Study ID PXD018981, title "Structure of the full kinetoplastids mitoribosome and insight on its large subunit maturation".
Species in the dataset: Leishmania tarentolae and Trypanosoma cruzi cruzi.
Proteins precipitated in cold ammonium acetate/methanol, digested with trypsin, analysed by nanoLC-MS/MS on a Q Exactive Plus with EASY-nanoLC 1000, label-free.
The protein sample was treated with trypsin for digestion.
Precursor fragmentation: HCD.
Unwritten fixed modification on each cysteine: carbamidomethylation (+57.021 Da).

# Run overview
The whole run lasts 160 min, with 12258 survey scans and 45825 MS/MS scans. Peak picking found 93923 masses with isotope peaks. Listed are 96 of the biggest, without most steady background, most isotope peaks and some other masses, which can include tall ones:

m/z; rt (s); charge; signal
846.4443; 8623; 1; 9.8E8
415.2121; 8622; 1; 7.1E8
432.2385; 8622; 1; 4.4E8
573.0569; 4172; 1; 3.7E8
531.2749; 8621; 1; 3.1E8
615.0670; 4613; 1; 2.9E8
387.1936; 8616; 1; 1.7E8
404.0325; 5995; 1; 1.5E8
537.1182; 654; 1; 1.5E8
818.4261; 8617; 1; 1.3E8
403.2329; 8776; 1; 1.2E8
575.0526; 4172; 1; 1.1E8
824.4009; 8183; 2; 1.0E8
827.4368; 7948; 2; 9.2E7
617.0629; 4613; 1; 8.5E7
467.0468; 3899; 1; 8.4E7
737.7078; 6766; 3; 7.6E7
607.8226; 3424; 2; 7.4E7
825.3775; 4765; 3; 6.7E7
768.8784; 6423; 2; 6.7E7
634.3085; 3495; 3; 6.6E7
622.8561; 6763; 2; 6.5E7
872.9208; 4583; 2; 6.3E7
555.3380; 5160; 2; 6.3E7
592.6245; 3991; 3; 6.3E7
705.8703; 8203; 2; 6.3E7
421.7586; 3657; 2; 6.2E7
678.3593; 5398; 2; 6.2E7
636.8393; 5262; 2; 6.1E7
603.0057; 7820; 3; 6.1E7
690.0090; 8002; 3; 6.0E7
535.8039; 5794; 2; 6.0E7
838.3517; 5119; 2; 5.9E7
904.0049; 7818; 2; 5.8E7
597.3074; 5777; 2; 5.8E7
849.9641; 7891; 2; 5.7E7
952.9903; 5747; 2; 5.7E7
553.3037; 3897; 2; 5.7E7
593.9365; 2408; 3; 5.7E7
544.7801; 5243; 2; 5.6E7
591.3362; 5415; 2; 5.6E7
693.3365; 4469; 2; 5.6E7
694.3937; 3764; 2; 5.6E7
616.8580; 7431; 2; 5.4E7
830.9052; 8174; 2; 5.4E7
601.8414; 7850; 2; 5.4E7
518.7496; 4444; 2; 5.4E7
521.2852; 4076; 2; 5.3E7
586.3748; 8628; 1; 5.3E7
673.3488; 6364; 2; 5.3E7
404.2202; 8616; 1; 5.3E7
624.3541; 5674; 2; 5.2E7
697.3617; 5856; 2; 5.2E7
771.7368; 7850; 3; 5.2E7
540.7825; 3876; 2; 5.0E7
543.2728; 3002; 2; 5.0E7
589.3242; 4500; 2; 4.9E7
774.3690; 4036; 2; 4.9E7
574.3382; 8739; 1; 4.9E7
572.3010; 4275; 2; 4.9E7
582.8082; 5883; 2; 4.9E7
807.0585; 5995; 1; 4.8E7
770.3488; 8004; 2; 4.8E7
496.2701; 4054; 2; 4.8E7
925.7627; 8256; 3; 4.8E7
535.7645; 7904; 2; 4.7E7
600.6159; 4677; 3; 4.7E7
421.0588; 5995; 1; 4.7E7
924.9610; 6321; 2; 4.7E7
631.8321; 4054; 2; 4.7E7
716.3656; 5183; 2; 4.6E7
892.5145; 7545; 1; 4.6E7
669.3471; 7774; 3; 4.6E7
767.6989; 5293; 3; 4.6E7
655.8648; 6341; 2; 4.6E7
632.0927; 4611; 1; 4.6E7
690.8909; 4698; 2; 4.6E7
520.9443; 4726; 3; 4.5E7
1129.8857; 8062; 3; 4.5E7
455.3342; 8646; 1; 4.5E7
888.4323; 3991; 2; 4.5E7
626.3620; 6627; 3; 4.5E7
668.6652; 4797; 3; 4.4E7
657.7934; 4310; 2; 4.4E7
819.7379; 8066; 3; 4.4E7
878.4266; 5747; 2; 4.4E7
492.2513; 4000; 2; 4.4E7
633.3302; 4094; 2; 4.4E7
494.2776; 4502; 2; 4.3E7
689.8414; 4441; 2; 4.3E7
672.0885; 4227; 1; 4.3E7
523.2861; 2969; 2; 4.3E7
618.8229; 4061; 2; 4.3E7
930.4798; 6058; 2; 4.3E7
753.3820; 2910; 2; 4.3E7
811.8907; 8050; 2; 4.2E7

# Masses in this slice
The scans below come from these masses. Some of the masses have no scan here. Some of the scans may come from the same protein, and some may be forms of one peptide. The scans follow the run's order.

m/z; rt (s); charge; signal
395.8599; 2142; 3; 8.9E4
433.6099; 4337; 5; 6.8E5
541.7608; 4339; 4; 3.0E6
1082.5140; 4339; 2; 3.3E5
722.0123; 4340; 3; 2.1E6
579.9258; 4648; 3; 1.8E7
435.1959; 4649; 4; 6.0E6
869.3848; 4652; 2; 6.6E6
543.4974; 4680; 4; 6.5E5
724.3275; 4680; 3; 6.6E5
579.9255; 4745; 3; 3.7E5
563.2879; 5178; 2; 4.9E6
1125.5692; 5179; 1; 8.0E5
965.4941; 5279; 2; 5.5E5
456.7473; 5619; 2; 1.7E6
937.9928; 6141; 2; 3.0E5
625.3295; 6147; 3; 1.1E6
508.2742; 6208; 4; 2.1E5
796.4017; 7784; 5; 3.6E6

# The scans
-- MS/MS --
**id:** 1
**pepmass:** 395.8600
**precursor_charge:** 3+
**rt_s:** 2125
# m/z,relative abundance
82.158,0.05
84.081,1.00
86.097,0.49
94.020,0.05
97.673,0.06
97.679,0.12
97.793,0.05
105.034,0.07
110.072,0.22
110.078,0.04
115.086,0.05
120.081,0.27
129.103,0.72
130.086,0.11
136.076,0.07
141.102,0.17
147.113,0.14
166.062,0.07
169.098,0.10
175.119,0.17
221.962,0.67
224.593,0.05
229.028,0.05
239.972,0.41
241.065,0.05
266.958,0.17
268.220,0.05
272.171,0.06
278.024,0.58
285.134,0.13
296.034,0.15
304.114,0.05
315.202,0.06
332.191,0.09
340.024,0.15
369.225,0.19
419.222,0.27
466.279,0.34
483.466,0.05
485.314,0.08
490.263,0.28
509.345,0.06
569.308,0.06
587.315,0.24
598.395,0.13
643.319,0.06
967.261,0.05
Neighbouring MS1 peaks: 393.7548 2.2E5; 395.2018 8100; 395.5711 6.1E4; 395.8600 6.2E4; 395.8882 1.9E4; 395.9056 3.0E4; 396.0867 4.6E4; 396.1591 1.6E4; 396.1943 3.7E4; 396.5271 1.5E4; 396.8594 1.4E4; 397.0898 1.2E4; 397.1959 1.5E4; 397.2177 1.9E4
What it could be:
1. FHM[Oxidation]CKPPPR - secure, 99%
Assigned peaks: 84.081: Imm-K-NH3 | 110.072: Imm-H | 120.081: Imm-F | 175.119: y1 | 272.171: y2 | 285.134: b2 | 369.225: y3 | 466.279: y4
Another precursor seems to contribute: KVVISAPASGGAK, 3+, precursor 395.57. Ions: 147.113: y1 | 332.191: y4 | 490.263: y6 | 587.315: y7 | 598.395: b6

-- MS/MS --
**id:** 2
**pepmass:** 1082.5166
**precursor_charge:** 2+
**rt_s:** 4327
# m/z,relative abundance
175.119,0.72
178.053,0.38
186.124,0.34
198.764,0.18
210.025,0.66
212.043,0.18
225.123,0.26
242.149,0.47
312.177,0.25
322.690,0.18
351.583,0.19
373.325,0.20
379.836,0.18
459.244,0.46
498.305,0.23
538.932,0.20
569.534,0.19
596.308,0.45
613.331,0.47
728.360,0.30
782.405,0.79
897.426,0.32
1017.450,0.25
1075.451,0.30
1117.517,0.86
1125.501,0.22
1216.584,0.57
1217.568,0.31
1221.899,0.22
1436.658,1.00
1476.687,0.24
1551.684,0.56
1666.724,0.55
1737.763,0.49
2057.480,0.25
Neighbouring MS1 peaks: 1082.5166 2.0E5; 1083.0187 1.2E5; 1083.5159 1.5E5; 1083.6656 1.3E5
What it could be:
1. IQGKADDGYVGYDSVHFHR - secure, 99%
Assigned peaks: 175.119: y1 | 186.124: internal GK | 225.123: b2-NH3 | 242.149: b2 | 312.177: y2 | 459.244: y3 | 498.305: b5 | 596.308: y4 | 613.331: b6 | 728.360: b7 | 782.405: y6 | 897.426: y7 | 1017.450: y18-NH3++ | 1117.517: y9 | 1216.584: y10 | 1436.658: y12 | 1551.684: y13 | 1666.724: y14 | 1737.763: y15

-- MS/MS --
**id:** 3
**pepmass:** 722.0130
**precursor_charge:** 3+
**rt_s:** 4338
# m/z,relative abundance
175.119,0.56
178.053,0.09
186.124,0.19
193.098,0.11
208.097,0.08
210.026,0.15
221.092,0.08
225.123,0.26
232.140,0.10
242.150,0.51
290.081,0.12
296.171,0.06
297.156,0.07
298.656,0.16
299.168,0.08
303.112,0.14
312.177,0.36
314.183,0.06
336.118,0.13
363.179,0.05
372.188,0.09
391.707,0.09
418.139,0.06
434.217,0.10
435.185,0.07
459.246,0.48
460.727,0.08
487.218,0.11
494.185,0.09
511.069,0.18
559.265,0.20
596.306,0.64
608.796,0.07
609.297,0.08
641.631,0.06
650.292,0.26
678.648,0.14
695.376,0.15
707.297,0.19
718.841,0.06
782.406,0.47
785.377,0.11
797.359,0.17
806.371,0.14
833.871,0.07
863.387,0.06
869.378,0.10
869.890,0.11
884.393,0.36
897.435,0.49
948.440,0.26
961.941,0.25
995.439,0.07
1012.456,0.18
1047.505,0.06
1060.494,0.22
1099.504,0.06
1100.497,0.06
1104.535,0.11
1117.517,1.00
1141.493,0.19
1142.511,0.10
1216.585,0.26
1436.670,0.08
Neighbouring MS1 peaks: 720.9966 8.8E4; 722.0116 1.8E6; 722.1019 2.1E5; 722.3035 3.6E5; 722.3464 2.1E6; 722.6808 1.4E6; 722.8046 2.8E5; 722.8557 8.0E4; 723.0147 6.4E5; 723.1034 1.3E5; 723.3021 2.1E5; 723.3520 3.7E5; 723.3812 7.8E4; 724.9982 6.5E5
Same neutral mass as scan 2, at another charge and at about the same time. Shared peaks include that scan's y2, y3, y4, y6, y7, y9, y10 and y12.
What it could be:
1. IQGKADDGYVGYDSVHFHR - secure, 99%
Assigned peaks: 175.119: y1 | 186.124: internal GK | 193.098: internal GY-CO | 221.092: internal GY | 225.123: b2-NH3 | 242.150: b2 | 298.656: y4++ | 299.168: b3 | 312.177: y2 | 314.183: internal QGK | 336.118: internal DGY | 372.188: internal GKAD | 391.707: y6++ | 435.185: internal DGYV | 459.246: y3 | 559.265: y9++ | 596.306: y4 | 608.796: y10++ | 609.297: y10++ iso1 | 641.631: y17+++ | 695.376: y5 | 718.841: y12++ | 782.406: y6 | 785.377: b8 | 833.871: y14++ | 869.378: y15++ | 897.435: y7 | 948.440: b9 | 961.941: y17++ | 1047.505: b10 | 1060.494: y8 | 1099.504: y9-H2O | 1100.497: y9-NH3 | 1104.535: b11 | 1117.517: y9 | 1216.585: y10 | 1436.670: y12

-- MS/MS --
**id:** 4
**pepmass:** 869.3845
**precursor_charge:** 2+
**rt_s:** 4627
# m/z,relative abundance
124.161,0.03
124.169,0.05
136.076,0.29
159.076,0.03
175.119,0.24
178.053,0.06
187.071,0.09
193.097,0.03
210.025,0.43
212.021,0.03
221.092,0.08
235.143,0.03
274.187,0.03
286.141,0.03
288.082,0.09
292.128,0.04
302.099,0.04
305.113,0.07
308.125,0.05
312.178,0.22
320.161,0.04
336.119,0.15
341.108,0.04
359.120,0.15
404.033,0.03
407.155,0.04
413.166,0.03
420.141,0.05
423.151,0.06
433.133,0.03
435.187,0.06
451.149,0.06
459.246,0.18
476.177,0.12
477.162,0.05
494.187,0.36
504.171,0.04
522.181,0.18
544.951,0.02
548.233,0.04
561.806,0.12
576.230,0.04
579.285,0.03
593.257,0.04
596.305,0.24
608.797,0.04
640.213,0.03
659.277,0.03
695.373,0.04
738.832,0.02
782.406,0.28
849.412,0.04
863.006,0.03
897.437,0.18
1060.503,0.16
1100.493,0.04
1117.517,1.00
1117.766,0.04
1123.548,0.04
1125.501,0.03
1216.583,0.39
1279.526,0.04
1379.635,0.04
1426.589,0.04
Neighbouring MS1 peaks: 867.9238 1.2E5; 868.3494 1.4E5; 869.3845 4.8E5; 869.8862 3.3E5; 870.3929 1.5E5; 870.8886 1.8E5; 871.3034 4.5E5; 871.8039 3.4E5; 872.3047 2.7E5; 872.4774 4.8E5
Against scan 3, this peptide measures about 426.26 Da lighter. Shared peaks include scan 3's y4, y5, y6, y7, y8, y9, y10 and y10++. Shifted by that mass: scan 3's b8 to 359.120 (b4 here), b9 to 522.181 (b5 here).
What it could be:
1. ADDGYVGYDSVHFHR - secure, 99%
Assigned peaks: 136.076: Imm-Y | 159.076: a2 | 175.119: y1 | 187.071: b2 | 193.097: internal GY-CO | 221.092: internal GY | 288.082: internal DDG | 302.099: b3 | 312.178: y2 | 320.161: internal GYV | 336.119: internal DGY | 341.108: b4-H2O | 359.120: b4 | 423.151: internal GYDS | 435.187: internal DGYV | 451.149: internal DDGY | 459.246: y3 | 494.187: a5 | 504.171: b5-H2O | 522.181: b5 | 596.305: y4 | 608.797: y10++ | 695.373: y5 | 782.406: y6 | 897.437: y7 | 1060.503: y8 | 1100.493: y9-NH3 | 1117.517: y9 | 1216.583: y10 | 1279.526: b12 | 1426.589: b13

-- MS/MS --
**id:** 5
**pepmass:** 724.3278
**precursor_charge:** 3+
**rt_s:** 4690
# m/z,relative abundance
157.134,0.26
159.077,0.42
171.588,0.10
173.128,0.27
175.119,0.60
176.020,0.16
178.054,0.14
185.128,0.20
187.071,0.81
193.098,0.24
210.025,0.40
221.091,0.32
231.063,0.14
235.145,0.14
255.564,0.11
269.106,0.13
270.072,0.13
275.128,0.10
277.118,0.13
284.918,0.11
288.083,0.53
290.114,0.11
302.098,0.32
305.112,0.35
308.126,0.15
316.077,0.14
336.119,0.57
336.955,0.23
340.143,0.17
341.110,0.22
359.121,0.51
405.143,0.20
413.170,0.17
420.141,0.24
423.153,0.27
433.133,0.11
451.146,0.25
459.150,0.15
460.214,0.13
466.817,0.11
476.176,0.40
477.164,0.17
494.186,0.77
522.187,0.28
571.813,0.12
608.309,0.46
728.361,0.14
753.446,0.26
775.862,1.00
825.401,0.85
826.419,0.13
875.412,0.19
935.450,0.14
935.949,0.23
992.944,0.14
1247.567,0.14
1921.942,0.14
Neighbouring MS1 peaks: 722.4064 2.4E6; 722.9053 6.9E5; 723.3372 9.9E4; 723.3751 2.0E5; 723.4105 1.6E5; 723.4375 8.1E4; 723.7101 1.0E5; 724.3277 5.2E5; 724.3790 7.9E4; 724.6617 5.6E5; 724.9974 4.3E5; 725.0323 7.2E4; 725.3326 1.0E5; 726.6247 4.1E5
Relative to scan 4, the neutral mass is about 433.21 Da heavier. Shared peaks include scan 4's b2, b3, b4, b5 and y1. Shifted by that mass, divided by the ion's charge: that scan's y10++ to 825.401 (y13++ here).
What it could be:
1. ADDGYVGYDSVHFHRYNR - probable, 90%
Assigned peaks: 159.077: a2 | 175.119: y1 | 187.071: b2 | 288.083: internal DDG | 302.098: b3 | 336.119: internal DGY | 341.110: b4-H2O | 359.121: b4 | 423.153: internal GYDS | 451.146: internal DDGY | 494.186: a5 | 522.187: b5 | 608.309: y9++ | 728.361: y5-NH3 | 775.862: y12++ | 825.401: y13++ | 935.450: y15++ | 935.949: y15++ iso1 | 992.944: y16++

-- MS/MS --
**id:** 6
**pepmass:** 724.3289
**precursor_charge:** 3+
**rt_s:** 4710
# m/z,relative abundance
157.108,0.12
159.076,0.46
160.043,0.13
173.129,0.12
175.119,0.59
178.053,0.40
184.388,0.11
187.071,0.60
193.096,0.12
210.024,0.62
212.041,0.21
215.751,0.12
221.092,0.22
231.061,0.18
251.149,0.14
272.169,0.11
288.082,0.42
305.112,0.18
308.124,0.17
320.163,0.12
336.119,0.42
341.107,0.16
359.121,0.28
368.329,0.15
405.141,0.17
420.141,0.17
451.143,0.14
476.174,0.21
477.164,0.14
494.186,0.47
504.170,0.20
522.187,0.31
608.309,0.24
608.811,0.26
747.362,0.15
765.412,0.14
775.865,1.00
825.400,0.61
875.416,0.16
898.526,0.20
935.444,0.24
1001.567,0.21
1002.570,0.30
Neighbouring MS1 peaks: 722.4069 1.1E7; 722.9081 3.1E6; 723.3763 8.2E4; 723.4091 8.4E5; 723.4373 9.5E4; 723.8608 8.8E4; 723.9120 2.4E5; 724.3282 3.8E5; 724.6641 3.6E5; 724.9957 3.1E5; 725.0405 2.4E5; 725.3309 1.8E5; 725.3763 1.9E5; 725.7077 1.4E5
The same precursor as scan 5 and at about the same time. Shared peaks include that scan's b2, b4, b5, y1, y9++, y12++, y13++ and y15++.
What it could be:
1. ADDGYVGYDSVHFHRYNR - probable, 90%
Assigned peaks: 157.108: y1-H2O | 159.076: a2 | 175.119: y1 | 187.071: b2 | 193.096: internal GY-CO | 221.092: internal GY | 231.061: internal DD | 288.082: internal DDG | 320.163: internal GYV | 336.119: internal DGY | 341.107: b4-H2O | 359.121: b4 | 451.143: internal DDGY | 494.186: a5 | 504.170: b5-H2O | 522.187: b5 | 608.309: y9++ | 608.811: y9++ iso1 | 747.362: y11++ | 775.865: y12++ | 825.400: y13++ | 875.416: y6-NH3 | 935.444: y15++

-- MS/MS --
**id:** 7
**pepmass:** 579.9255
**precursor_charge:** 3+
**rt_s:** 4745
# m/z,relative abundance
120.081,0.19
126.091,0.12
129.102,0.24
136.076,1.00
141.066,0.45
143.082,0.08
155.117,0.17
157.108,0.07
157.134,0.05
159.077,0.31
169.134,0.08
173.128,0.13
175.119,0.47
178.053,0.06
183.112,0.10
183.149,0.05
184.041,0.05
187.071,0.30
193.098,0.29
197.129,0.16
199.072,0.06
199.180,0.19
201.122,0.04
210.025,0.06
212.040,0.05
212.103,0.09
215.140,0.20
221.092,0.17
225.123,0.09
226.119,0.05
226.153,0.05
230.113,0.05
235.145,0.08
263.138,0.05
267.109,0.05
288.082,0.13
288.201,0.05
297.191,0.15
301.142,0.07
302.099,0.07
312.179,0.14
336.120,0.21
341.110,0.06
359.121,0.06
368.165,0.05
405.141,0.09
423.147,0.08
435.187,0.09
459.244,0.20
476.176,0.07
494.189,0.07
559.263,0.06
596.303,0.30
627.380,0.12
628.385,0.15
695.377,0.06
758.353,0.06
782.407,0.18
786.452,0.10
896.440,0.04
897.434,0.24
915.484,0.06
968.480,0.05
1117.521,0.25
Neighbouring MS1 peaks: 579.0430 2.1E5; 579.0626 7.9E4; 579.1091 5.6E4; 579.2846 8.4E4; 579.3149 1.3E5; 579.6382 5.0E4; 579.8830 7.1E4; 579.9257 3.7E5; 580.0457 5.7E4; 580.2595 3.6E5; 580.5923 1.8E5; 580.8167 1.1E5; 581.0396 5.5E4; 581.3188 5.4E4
Same neutral mass as scan 4, at another charge, but 2 min later. Shared peaks include that scan's y1, y2, y3, y4, y5, y6, y7 and y9.
What it could be:
1. ADDGYVGYDSVHFHR - secure, 99%
Assigned peaks: 120.081: Imm-F | 136.076: Imm-Y | 157.108: y1-H2O | 159.077: a2 | 175.119: y1 | 187.071: b2 | 193.098: internal GY-CO | 221.092: internal GY | 235.145: internal YV-CO | 263.138: internal YV | 288.082: internal DDG | 302.099: b3 | 312.179: y2 | 336.120: internal DGY | 341.110: b4-H2O | 359.121: b4 | 435.187: internal DGYV | 459.244: y3 | 559.263: y9++ | 596.303: y4 | 695.377: y5 | 782.407: y6 | 897.434: y7 | 1117.521: y9

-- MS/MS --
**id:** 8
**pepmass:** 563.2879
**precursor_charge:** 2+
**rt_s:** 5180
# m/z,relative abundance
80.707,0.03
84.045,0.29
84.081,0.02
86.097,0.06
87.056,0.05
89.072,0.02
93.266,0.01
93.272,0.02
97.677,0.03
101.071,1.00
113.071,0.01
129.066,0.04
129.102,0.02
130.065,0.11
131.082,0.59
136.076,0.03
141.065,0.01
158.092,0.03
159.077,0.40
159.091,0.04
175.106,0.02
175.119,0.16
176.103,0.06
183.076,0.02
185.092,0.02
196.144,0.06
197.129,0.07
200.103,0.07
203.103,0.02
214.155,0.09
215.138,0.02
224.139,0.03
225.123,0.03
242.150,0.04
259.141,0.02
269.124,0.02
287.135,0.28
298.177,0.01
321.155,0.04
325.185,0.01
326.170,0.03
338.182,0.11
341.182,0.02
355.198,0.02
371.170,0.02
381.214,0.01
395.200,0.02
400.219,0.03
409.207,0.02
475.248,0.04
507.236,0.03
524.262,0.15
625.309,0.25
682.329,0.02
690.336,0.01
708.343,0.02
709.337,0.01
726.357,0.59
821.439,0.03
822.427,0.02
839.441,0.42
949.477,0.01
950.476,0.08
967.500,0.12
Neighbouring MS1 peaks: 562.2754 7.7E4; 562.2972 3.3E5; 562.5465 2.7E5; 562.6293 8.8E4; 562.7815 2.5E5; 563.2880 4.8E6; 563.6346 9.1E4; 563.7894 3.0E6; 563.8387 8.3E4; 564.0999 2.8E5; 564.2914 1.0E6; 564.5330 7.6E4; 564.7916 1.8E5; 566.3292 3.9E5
What it could be:
1. SAQLTTWYR - secure, 99%
Assigned peaks: 84.045: Imm-Q-NH3 | 86.097: Imm-L/I | 101.071: Imm-Q | 131.082: a2 | 136.076: Imm-Y | 141.065: b2-H2O | 158.092: y1-NH3 | 159.077: b2 | 159.091: Imm-W | 175.106: internal TT-CO | 175.119: y1 | 185.092: internal TT-H2O | 197.129: internal LT-H2O | 200.103: internal AQ | 203.103: internal TT | 214.155: internal QL-CO | 215.138: internal LT | 242.150: internal QL | 259.141: a3 | 269.124: b3-H2O | 287.135: b3 | 321.155: y2-NH3 | 338.182: y2 | 400.219: b4 | 475.248: y7-H2O++ | 507.236: y3-NH3 | 524.262: y3 | 625.309: y4 | 708.343: y5-H2O | 709.337: y5-NH3 | 726.357: y5 | 839.441: y6 | 950.476: y7-NH3 | 967.500: y7

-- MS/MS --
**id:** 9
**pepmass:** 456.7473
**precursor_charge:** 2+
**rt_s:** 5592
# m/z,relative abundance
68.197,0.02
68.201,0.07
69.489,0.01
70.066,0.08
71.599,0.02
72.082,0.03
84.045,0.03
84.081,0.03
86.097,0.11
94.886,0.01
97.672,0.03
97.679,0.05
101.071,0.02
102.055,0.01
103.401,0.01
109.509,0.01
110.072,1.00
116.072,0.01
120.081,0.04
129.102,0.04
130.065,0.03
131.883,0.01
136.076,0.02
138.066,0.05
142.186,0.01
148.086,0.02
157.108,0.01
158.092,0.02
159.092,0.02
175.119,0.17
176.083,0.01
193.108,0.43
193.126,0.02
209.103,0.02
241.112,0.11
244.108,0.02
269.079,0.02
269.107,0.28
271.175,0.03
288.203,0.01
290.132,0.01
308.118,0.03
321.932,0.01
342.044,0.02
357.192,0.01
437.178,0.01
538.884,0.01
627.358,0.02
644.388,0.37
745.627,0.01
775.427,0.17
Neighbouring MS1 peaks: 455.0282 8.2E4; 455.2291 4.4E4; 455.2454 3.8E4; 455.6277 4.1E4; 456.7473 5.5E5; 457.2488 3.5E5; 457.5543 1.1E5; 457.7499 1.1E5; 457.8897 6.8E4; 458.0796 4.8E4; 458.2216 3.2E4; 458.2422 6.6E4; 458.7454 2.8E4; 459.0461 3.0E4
What it could be:
1. HMWGLLR - secure, 99%
Assigned peaks: 86.097: Imm-L/I | 110.072: Imm-H | 157.108: y1-H2O | 158.092: y1-NH3 | 159.092: Imm-W | 175.119: y1 | 241.112: a2 | 244.108: internal WG | 269.107: b2 | 271.175: y2-NH3 | 288.203: y2 | 357.192: internal WGL | 437.178: b3-H2O | 627.358: y5-NH3 | 644.388: y5 | 775.427: y6

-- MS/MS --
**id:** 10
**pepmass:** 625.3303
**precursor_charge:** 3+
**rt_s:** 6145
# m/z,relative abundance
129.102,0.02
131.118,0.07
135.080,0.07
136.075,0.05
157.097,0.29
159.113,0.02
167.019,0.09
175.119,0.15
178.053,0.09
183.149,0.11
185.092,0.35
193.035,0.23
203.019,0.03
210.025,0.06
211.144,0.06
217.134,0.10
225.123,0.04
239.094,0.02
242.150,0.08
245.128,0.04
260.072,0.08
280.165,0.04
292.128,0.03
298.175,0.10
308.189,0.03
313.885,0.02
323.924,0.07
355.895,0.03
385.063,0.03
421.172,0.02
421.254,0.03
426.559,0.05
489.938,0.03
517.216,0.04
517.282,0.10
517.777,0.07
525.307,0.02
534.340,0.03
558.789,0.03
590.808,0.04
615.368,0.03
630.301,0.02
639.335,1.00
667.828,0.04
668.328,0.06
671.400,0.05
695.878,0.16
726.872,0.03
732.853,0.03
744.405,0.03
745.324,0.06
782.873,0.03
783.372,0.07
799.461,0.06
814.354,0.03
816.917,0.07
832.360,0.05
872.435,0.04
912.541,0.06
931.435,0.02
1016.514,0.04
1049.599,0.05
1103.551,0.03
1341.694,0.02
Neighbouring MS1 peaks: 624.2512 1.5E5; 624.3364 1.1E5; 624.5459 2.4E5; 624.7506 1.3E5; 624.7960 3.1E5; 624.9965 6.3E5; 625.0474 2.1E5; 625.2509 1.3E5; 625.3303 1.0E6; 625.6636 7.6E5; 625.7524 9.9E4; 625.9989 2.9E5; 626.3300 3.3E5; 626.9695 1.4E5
What it could be:
1. IQYQEYHLQHLFVR - secure, 99%
Assigned peaks: 136.075: Imm-Y | 175.119: y1 | 225.123: b2-NH3 | 242.150: b2 | 421.254: y3 | 525.307: y8++ | 534.340: y4 | 671.400: y5 | 726.872: y11-NH3++ | 799.461: y6 | 816.917: y12++ | 872.435: y13-NH3++ | 912.541: y7 | 1049.599: y8 | 1341.694: y10
Another precursor seems to contribute: RAECIDSVTESMSVAEDAAAARR, 4+, precursor 624.55. Ions: 517.216: b4 | 615.368: y6 | 630.301: b5 | 745.324: b6 | 832.360: b7 | 931.435: b8

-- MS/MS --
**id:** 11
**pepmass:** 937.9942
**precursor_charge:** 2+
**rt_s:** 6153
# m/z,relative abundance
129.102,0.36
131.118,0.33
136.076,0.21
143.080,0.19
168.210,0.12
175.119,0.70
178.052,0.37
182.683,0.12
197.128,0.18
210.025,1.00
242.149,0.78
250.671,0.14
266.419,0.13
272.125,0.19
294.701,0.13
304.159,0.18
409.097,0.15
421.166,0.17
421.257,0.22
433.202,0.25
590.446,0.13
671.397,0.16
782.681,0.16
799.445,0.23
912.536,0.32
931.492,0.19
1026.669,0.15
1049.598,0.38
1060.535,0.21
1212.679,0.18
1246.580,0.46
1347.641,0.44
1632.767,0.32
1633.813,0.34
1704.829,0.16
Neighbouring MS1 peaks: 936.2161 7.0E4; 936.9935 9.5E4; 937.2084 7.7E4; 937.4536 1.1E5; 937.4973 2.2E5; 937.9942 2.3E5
What it could be:
1. IQYQEYHLQHLFVR isolated at M+1 - secure, 98%
Assigned peaks: 136.076: Imm-Y | 175.119: y1 | 242.149: b2 | 421.257: y3 | 671.397: y5 | 799.445: y6 | 912.536: y7 | 1049.598: y8 | 1212.679: y9

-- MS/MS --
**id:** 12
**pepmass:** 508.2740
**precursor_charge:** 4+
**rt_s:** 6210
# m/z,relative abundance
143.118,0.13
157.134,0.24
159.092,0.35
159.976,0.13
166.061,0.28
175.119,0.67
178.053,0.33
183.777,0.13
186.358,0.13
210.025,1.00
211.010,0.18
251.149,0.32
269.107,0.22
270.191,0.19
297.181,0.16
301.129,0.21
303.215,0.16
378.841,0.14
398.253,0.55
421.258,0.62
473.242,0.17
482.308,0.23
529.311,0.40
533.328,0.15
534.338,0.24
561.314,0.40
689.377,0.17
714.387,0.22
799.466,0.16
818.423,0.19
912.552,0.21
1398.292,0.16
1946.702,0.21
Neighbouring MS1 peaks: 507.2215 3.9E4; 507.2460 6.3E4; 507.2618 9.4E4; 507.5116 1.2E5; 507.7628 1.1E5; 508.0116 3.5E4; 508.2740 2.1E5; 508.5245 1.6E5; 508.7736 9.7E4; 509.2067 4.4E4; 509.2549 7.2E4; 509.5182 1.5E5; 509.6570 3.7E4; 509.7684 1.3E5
Relative to scan 10, this peptide measures about 156.10 Da heavier. Recurring here: that scan's y1, y3, y4, y6 and y7. Moved by the same mass: that scan's b2 to 398.253 (b3 here).
What it could be:
1. RIQYQEYHLQHLFVR - secure, 99%
Assigned peaks: 175.119: y1 | 270.191: b2 | 398.253: b3 | 421.258: y3 | 534.338: y4 | 561.314: b4 | 689.377: b5 | 799.466: y6 | 818.423: b6 | 912.552: y7

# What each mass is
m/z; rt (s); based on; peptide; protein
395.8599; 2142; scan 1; FHM[Oxidation]CKPPPR; Uncharacterized protein (A0A640KGL0)
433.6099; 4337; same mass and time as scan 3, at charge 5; IQGKADDGYVGYDSVHFHR; Uncharacterized protein (A0A640KGL0)
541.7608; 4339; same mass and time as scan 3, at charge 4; IQGKADDGYVGYDSVHFHR; Uncharacterized protein (A0A640KGL0)
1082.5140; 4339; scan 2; IQGKADDGYVGYDSVHFHR; Uncharacterized protein (A0A640KGL0)
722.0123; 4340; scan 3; IQGKADDGYVGYDSVHFHR; Uncharacterized protein (A0A640KGL0)
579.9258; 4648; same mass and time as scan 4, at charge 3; ADDGYVGYDSVHFHR; Uncharacterized protein (A0A640KGL0)
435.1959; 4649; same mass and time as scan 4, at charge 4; ADDGYVGYDSVHFHR; Uncharacterized protein (A0A640KGL0)
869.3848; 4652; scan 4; ADDGYVGYDSVHFHR; Uncharacterized protein (A0A640KGL0)
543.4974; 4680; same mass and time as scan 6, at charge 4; ADDGYVGYDSVHFHRYNR; Uncharacterized protein (A0A640KGL0)
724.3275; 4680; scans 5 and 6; ADDGYVGYDSVHFHRYNR; Uncharacterized protein (A0A640KGL0)
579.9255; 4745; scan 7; ADDGYVGYDSVHFHR; Uncharacterized protein (A0A640KGL0)
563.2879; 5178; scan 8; SAQLTTWYR; Uncharacterized protein (A0A640KGL0)
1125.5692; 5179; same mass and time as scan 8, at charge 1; SAQLTTWYR; Uncharacterized protein (A0A640KGL0)
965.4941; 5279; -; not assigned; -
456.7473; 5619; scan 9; HMWGLLR; Uncharacterized protein (A0A640KGL0)
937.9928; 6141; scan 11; IQYQEYHLQHLFVR isolated at M+1; Uncharacterized protein (A0A640KGL0)
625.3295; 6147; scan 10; IQYQEYHLQHLFVR; Uncharacterized protein (A0A640KGL0)
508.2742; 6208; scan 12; RIQYQEYHLQHLFVR; Uncharacterized protein (A0A640KGL0)
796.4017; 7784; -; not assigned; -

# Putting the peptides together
- Scans 1, 2, 3, 4, 5, 6, 7, 8, 9, 10, 11 and 12: 8 peptides of Uncharacterized protein (LtaPh_2211700, A0A640KGL0). These scans cover residues 68-76, 88-118 and 127-148 of its 163 residues.